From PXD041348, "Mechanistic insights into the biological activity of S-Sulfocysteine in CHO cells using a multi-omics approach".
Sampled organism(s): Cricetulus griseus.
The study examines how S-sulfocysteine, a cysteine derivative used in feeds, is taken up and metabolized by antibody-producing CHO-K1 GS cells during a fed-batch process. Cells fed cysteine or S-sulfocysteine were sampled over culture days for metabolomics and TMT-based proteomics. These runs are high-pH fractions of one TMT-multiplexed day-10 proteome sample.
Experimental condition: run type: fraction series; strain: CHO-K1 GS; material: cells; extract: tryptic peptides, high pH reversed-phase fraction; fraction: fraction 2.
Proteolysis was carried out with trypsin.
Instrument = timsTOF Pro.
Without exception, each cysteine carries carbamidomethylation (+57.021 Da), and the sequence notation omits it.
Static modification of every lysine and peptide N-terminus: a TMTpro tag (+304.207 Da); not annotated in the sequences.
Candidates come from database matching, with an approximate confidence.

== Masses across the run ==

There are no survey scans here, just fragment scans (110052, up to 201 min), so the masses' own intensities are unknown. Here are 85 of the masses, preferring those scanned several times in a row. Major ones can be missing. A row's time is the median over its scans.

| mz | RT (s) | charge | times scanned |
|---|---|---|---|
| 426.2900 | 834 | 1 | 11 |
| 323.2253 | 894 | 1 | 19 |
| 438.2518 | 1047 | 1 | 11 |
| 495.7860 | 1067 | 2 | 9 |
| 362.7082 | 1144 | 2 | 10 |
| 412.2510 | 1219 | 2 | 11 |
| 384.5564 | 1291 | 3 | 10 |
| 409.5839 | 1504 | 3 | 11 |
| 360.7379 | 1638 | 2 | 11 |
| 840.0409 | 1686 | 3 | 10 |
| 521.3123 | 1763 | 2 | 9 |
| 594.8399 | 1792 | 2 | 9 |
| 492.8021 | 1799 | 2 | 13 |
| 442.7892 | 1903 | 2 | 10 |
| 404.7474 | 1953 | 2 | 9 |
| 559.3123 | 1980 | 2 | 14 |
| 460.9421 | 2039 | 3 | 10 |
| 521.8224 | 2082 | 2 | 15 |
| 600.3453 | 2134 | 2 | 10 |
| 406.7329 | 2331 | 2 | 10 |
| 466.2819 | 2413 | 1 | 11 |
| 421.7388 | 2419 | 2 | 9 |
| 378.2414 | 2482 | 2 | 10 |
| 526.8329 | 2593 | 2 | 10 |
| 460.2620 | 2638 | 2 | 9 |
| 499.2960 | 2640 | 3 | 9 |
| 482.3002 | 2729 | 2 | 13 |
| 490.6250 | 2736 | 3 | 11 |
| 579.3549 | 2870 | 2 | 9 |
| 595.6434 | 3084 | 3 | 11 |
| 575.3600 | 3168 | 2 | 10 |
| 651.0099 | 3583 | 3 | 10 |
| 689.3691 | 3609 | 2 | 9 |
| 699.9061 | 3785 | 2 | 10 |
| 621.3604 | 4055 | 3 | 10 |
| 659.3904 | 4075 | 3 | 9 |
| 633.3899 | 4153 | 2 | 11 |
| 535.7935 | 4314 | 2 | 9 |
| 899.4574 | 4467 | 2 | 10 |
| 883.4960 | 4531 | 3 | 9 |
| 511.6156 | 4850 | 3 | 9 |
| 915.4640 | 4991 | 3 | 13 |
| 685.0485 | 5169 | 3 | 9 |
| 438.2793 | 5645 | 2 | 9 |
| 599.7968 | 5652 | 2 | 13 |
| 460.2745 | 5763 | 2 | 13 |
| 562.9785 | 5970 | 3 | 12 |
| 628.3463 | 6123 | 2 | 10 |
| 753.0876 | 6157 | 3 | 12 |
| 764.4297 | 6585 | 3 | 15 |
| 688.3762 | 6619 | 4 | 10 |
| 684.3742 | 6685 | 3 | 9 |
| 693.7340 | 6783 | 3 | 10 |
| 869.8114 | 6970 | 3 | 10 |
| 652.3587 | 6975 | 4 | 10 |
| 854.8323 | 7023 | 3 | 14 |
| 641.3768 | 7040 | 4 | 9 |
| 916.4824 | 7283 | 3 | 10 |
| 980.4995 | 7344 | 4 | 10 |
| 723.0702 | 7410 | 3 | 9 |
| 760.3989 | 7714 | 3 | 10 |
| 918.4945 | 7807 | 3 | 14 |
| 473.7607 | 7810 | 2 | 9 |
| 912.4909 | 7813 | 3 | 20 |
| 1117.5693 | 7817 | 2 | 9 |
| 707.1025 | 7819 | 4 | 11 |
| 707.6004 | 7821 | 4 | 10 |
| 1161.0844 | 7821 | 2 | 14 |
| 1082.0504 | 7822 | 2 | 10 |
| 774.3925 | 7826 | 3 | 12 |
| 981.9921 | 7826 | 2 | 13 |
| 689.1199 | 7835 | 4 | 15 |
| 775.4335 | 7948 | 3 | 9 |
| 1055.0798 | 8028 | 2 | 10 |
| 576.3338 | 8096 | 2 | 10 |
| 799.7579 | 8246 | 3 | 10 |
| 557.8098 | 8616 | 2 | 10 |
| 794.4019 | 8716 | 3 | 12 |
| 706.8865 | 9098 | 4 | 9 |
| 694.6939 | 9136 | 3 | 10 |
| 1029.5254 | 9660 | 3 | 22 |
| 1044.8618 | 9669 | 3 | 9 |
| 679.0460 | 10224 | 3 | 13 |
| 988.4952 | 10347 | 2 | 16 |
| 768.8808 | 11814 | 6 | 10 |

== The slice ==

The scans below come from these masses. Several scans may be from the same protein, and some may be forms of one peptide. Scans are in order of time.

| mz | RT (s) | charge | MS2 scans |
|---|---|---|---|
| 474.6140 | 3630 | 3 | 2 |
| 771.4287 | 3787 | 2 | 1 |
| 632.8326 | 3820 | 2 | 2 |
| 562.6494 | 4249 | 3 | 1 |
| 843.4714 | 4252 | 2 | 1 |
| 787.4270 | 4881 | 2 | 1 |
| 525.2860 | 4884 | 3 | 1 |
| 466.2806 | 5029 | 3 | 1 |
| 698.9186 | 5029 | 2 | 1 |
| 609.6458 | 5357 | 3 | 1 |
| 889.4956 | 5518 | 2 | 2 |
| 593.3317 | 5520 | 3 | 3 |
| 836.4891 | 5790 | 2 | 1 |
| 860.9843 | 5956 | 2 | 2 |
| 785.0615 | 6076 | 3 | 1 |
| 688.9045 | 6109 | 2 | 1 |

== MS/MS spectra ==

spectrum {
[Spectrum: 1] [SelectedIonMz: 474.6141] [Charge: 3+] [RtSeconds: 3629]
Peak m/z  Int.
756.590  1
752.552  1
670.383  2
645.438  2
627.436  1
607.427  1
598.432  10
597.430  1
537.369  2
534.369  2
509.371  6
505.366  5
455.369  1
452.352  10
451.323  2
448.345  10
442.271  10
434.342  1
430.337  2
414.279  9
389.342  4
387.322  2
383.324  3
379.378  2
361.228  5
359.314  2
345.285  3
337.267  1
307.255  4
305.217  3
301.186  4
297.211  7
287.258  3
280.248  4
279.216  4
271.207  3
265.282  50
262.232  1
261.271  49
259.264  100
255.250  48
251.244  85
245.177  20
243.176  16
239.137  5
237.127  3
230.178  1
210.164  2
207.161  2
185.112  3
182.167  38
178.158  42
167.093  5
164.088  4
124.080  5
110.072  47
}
Top candidate: HLDDVSK
Reliability: 80%
Could also be: something else (20%)
Source protein: Periodic tryptophan protein 2 homolog (Pwp2, A0A8C2QLU6), if the peptide is right
Identified fragments: 110.072 imm H, 305.217 tag ion, 414.279 a1, 442.271 b1, 451.323 y1, 670.383 b3

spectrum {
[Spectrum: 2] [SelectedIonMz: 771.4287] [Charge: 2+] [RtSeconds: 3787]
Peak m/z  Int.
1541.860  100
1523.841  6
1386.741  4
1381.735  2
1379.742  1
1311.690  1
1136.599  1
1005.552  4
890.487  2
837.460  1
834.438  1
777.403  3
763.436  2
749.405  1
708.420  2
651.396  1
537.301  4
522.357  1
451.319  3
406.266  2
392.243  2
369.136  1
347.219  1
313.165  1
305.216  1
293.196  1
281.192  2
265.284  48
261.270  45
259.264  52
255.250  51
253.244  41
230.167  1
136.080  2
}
Top candidate: TMPAEQEK
Reliability: 90%
Source protein: Periodic tryptophan protein 2 homolog (Pwp2, A0A8C2QLU6)
Identified fragments: 305.216 tag ion, 406.266 b1, 451.319 y1, 537.301 b2, 708.420 y3, 834.438 b5, 837.460 y4, 890.487 y5-H2O, 1005.552 y6, 1136.599 y7

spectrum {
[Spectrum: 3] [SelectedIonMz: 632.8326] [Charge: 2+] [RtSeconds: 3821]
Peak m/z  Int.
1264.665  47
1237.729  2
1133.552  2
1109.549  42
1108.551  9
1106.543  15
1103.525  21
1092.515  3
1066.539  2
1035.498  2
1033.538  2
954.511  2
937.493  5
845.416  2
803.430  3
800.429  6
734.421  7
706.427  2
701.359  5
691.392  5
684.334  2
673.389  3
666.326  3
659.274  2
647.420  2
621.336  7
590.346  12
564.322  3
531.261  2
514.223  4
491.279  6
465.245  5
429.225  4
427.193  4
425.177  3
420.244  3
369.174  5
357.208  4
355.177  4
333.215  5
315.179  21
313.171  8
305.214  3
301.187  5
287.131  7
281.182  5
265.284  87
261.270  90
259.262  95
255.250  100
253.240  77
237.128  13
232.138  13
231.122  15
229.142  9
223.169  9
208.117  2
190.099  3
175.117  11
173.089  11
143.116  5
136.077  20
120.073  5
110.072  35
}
Top candidate: CVGLSPDGR
Reliability: 90%
Source protein: Periodic tryptophan protein 2 homolog (Pwp2, A0A8C2QLU6)
Identified fragments: 175.117 y1, 232.138 y2, 305.214 tag ion, 427.193 y4-NH3, 465.245 b1, 514.223 y5-NH3, 531.261 y5, 564.322 b2, 621.336 b3, 684.334 y7-NH3, 701.359 y7, 706.427 a4, 734.421 b4, 800.429 y8, 803.430 b5-H2O, 1033.538 b7, 1264.665 prec

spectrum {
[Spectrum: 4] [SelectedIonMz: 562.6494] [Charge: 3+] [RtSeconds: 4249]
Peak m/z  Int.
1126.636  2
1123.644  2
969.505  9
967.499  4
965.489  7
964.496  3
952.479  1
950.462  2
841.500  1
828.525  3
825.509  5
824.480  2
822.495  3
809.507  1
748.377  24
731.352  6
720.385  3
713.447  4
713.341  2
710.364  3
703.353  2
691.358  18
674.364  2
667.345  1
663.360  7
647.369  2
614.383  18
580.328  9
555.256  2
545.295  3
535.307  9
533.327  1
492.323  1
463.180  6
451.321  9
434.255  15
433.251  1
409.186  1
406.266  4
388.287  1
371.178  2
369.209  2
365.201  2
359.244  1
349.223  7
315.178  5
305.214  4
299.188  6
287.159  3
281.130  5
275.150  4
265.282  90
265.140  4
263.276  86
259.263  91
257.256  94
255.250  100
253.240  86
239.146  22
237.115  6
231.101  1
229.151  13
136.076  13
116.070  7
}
Top candidate: EEQGPQVYK
Reliability: 98%
Source protein: Proteasome subunit alpha type (H671_5g14943, A0A061I019)
Identified fragments: 136.076 imm Y, 305.214 tag ion, 406.266 a1, 434.255 b1, 451.321 y1, 535.307 a2, 545.295 b2-H2O, 614.383 y2, 663.360 a3, 691.358 b3, 713.447 y3, 720.385 a4, 731.352 b4-NH3, 748.377 b4, 824.480 y4-NH3, 841.500 y4, 1123.644 y7

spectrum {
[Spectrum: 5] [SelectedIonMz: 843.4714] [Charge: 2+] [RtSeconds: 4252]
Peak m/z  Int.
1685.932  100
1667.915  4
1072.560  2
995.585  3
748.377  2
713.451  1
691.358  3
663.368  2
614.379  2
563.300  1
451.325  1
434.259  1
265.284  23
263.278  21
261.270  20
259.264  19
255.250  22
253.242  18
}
Same neutral mass as scan 4, at another charge and at about the same time. Shared peaks include scan 4's b1, b3, b4, y1, y2 and y3.
Top candidate: EEQGPQVYK
Reliability: 90%
Source protein: Proteasome subunit alpha type (H671_5g14943, A0A061I019)
Identified fragments: 434.259 b1, 451.325 y1, 563.300 b2, 614.379 y2, 663.368 a3, 691.358 b3, 713.451 y3, 748.377 b4, 995.585 y6, 1072.560 b7, 1685.932 prec

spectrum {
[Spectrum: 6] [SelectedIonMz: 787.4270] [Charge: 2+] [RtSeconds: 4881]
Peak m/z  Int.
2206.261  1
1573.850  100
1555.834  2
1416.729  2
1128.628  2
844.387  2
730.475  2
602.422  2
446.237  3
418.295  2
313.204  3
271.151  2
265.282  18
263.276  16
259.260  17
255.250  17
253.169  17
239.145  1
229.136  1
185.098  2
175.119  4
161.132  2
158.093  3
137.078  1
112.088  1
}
Top candidate: LAIQGPEDSPSR
Reliability: 90%
Source protein: Myeloid leukemia factor 2 (Mlf2, A0A8C2LSW3)
Identified fragments: 112.088 imm R-NH3, 158.093 y1-NH3, 175.119 y1, 418.295 b1, 446.237 y4, 602.422 b3, 730.475 b4, 844.387 y8, 1128.628 b8, 1573.850 prec

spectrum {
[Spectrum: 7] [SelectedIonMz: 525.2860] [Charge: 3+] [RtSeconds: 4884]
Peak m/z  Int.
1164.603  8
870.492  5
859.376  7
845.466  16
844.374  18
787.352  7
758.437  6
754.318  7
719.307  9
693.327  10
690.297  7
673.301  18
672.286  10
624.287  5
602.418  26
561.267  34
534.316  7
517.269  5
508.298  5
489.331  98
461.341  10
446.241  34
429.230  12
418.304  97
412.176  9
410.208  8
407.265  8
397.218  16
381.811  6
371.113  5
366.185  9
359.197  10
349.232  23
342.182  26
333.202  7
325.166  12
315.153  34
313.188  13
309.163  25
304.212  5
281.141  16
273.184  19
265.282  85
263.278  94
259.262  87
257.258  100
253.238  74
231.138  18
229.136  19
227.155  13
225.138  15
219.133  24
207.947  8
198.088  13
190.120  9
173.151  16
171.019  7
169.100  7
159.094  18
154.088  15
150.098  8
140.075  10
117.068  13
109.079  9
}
The same neutral mass as scan 6, in a different charge state and at about the same time. The peaks in common include scan 6's b1, b3, y4 and y8.
Top candidate: LAIQGPEDSPSR
Reliability: 99%
Source protein: Myeloid leukemia factor 2 (Mlf2, A0A8C2LSW3)
Identified fragments: 342.182 y3-NH3, 359.197 y3, 418.304 b1, 446.241 y4, 461.341 a2, 489.331 b2, 561.267 y5, 602.418 b3, 672.286 y6-H2O, 690.297 y6, 787.352 y7, 844.374 y8

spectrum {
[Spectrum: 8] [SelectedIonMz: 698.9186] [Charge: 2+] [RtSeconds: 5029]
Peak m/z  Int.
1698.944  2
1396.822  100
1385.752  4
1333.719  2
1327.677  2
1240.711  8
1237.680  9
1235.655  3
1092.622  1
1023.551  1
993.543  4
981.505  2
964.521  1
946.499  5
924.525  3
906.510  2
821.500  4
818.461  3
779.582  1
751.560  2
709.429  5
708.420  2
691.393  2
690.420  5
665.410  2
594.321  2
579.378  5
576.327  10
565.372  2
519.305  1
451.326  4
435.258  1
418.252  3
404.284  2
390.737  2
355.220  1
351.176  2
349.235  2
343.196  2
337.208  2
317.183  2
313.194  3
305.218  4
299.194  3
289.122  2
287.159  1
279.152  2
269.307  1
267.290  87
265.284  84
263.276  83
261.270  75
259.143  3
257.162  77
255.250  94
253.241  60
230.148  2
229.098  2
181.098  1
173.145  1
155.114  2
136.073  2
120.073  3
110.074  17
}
Top candidate: VGDLEGAK
Reliability: 90%
Source protein: Pentatricopeptide repeat-containing protein 1 (Ptcd1, G3I386)
Identified fragments: 404.284 b1, 451.326 y1, 576.327 b3, 579.378 y3, 690.420 y4-H2O, 691.393 y4-NH3, 708.420 y4, 818.461 b5, 821.500 y5, 946.499 b7, 993.543 y7, 1396.822 prec

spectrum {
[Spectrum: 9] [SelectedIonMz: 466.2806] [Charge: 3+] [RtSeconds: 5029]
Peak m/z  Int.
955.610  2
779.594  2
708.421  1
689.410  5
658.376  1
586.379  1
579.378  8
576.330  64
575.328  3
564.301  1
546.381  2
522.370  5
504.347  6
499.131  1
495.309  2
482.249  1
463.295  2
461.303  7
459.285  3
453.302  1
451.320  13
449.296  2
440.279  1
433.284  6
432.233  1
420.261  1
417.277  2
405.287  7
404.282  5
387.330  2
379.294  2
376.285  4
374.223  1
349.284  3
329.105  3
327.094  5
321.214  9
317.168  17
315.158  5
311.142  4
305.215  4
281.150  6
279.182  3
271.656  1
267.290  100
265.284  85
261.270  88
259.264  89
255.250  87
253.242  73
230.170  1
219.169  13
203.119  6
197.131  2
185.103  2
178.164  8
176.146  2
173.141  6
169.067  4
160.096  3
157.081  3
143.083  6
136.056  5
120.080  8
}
Same neutral mass as scan 8, in a different charge state and at about the same time. Recurring here: scan 8's b1, b3, y1, y3 and y4.
Top candidate: VGDLEGAK
Reliability: 90%
Source protein: Pentatricopeptide repeat-containing protein 1 (Ptcd1, G3I386)
Identified fragments: 305.215 tag ion, 376.285 a1, 404.282 b1, 451.320 y1, 461.303 b2, 504.347 y2-H2O, 576.330 b3, 579.378 y3, 689.410 b4, 708.421 y4

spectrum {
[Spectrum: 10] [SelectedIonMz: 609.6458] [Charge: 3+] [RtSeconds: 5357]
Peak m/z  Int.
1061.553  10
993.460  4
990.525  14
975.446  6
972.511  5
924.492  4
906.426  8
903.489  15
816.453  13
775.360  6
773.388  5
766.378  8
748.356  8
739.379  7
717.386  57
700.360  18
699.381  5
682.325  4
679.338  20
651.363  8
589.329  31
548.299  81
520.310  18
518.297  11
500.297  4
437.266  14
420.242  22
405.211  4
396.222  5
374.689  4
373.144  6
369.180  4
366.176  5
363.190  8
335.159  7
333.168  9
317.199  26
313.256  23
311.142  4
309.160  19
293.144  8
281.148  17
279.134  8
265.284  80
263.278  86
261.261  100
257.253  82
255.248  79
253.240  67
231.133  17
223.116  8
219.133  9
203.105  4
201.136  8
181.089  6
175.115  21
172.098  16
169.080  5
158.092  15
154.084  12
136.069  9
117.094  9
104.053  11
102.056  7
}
Top candidate: DQMSASSVQALTER
Reliability: 99%
Source protein: Syntaxin-6 (Stx6, A0A9J7GY95)
Identified fragments: 102.056 imm E, 104.053 imm M, 158.092 y1-NH3, 203.105 y3^2+, 405.211 y3, 420.242 b1, 518.297 y4, 520.310 a2, 548.299 b2, 589.329 y5, 679.338 b3, 699.381 y6-H2O, 700.360 y6-NH3, 717.386 y6, 748.356 b4-H2O, 766.378 b4, 816.453 y7, 903.489 y8, 906.426 b6-H2O, 972.511 y9-H2O, 990.525 y9, 993.460 b7-H2O, 1061.553 y10

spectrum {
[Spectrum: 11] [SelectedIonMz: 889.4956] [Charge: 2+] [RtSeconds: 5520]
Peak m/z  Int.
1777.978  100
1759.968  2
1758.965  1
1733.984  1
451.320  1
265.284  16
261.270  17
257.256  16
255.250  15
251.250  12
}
Top candidate: QTESTSFLEK
Reliability: 60%
Could also be: something else (40%)
Source protein: Proteasome subunit alpha type (H671_5g14943, A0A061I019), if the peptide is right
Identified fragments: 451.320 y1, 1777.978 prec

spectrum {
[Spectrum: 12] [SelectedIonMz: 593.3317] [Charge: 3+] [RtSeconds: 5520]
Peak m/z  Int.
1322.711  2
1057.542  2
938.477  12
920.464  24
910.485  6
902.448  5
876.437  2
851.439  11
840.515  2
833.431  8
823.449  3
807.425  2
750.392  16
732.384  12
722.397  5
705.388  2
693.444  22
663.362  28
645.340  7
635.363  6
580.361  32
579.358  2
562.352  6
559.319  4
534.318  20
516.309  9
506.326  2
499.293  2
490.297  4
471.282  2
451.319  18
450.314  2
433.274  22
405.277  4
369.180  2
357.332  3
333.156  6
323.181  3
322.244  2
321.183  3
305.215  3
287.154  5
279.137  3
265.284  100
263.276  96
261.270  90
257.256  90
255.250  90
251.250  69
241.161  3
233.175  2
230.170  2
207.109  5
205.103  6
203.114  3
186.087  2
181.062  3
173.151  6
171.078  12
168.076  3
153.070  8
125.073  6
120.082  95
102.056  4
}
Top candidate: QTESTSFLEK
Reliability: 99%
Source protein: Proteasome subunit alpha type (H671_5g14943, A0A061I019)
Identified fragments: 102.056 imm E, 120.082 imm F, 305.215 tag ion, 405.277 a1, 433.274 b1, 451.319 y1, 506.326 a2, 516.309 b2-H2O, 534.318 b2, 562.352 y2-H2O, 580.361 y2, 635.363 a3, 663.362 b3, 693.444 y3, 722.397 a4, 732.384 b4-H2O, 750.392 b4, 823.449 a5, 833.431 b5-H2O, 840.515 y4, 851.439 b5, 920.464 b6-H2O, 938.477 b6

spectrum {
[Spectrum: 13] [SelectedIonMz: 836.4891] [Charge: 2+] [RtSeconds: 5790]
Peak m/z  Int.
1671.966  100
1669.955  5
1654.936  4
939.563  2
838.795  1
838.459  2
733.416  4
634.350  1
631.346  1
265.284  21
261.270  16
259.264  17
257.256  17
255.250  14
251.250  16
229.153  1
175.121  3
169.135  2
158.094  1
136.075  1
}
Top candidate: QNSVPVNEVIIR
Reliability: 90%
Source protein: Pentatricopeptide repeat-containing protein 1 (Ptcd1, G3I386)
Identified fragments: 158.094 y1-NH3, 175.121 y1, 634.350 b3, 733.416 b4, 939.563 y8, 1671.966 prec

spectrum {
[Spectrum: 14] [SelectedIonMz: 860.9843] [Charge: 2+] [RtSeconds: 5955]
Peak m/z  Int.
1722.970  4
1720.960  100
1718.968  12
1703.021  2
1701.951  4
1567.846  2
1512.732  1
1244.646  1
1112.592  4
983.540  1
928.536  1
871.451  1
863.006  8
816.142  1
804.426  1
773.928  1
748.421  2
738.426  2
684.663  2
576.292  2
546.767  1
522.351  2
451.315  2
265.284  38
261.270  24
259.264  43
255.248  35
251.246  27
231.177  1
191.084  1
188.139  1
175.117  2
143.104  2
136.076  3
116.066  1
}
Top candidate: SSDYLLESAK
Reliability: 60%
Could also be: something else (40%)
Source protein: Ceramide synthase 2 (H671_1g1446, A0A2Z6L8P9), if the peptide is right
Identified fragments: 136.076 imm Y, 451.315 y1, 522.351 y2, 576.292 b3-H2O, 738.426 y4, 983.540 b6, 1112.592 b7

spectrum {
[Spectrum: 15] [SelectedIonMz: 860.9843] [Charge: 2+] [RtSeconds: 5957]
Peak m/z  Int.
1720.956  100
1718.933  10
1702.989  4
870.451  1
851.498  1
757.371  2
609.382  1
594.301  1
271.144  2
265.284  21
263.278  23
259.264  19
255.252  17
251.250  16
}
Top candidate: SSDYLLESAK
Reliability: 90%
Source protein: Ceramide synthase 2 (H671_1g1446, A0A2Z6L8P9)
Identified fragments: 594.301 b3, 609.382 y3, 757.371 b4, 870.451 b5, 1720.956 prec

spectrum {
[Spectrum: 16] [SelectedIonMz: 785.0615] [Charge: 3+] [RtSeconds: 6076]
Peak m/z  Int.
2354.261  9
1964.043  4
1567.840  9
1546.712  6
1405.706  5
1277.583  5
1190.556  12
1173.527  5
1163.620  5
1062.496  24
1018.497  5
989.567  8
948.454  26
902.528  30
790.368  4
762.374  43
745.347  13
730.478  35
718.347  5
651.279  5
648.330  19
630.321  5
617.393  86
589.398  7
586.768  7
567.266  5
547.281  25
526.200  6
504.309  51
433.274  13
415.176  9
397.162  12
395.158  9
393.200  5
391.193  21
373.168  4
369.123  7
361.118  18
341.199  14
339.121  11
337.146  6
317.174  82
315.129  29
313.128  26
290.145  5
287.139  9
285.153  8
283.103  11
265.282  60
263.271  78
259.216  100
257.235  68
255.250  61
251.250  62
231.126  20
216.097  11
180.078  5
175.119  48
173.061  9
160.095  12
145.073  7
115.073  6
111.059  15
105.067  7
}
Top candidate: QALLGDSSSQNWNTGVTDR
Reliability: 99%
Source protein: Syntaxin-6 (Stx6, A0A9J7GY95)
Identified fragments: 175.119 y1, 290.145 y2, 391.193 y3, 433.274 b1, 504.309 b2, 547.281 y5, 589.398 a3, 617.393 b3, 630.321 y6-H2O, 648.330 y6, 730.478 b4, 745.347 y7-NH3, 762.374 y7, 902.528 b6, 948.454 y8, 989.567 b7, 1062.496 y9, 1163.620 b9, 1173.527 y10-NH3, 1190.556 y10, 1277.583 y11

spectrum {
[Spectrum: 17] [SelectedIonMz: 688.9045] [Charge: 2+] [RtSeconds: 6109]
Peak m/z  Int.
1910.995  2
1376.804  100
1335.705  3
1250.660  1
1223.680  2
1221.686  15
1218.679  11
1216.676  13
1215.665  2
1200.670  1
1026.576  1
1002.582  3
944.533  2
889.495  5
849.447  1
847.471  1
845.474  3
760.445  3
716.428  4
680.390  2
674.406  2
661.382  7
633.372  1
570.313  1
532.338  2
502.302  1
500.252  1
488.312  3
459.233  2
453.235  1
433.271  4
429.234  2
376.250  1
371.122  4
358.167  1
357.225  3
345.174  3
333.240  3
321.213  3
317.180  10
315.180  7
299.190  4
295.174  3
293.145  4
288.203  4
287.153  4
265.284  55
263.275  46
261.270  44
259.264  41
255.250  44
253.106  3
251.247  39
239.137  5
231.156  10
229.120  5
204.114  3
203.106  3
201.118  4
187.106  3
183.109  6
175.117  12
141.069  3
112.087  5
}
Top candidate: QVEVELLSR
Reliability: 90%
Source protein: Ceramide synthase 2 (H671_1g1446, A0A2Z6L8P9)
Identified fragments: 112.087 imm R-NH3, 175.117 y1, 357.225 y3-H2O, 433.271 b1, 488.312 y4, 532.338 b2, 661.382 b3, 680.390 prec-NH3^2+, 716.428 y6, 760.445 b4, 845.474 y7, 889.495 b5, 944.533 y8, 1002.582 b6, 1376.804 prec

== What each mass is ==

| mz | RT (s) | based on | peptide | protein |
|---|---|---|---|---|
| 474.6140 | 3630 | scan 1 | HLDDVSK (uncertain) | Pwp2, if the peptide is right |
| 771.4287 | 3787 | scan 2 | TMPAEQEK | Pwp2 |
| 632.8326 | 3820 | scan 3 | CVGLSPDGR | Pwp2 |
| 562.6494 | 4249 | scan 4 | EEQGPQVYK | Proteasome subunit alpha type (A0A061I019) |
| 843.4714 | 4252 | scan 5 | EEQGPQVYK | Proteasome subunit alpha type (A0A061I019) |
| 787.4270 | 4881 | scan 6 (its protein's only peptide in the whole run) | LAIQGPEDSPSR | Mlf2 (rests on one peptide) |
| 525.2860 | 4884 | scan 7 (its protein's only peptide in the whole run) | LAIQGPEDSPSR | Mlf2 (rests on one peptide) |
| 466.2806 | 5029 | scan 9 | VGDLEGAK | Ptcd1 |
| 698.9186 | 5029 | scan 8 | VGDLEGAK | Ptcd1 |
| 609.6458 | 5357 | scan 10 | DQMSASSVQALTER | Stx6 |
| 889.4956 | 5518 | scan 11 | QTESTSFLEK (uncertain) | Proteasome subunit alpha type (A0A061I019), if the peptide is right |
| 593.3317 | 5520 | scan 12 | QTESTSFLEK | Proteasome subunit alpha type (A0A061I019) |
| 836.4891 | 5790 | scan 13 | QNSVPVNEVIIR | Ptcd1 |
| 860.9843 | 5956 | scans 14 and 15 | SSDYLLESAK | Ceramide synthase 2 (A0A2Z6L8P9) |
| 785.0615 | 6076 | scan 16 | QALLGDSSSQNWNTGVTDR | Stx6 |
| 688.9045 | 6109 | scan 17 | QVEVELLSR | Ceramide synthase 2 (A0A2Z6L8P9) |

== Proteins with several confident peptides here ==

- Scans 2 and 3: 2 peptides of Periodic tryptophan protein 2 homolog (Pwp2, A0A8C2QLU6). These scans cover residues 60-68 and 265-272 of its 925 residues. Scan 1 may belong here too.
- Scans 4, 5 and 12: 2 peptides of Proteasome subunit alpha type (H671_5g14943, A0A061I019). These scans cover residues 145-153 and 172-181 of its 250 residues. Scan 11 may belong here too.
- Scans 8, 9 and 13: 2 peptides of Pentatricopeptide repeat-containing protein 1 (Ptcd1, G3I386). These scans cover residues 537-544 and 619-630 of its 704 residues.
- Scans 10 and 16: 2 peptides of Syntaxin-6 (Stx6, A0A9J7GY95). These scans cover residues 104-117 and 121-139 of its 265 residues.
- Scans 15 and 17: 2 peptides of Ceramide synthase 2 (H671_1g1446, A0A2Z6L8P9). These scans cover residues 105-113 and 249-258 of its 388 residues. Scan 14 may belong here too.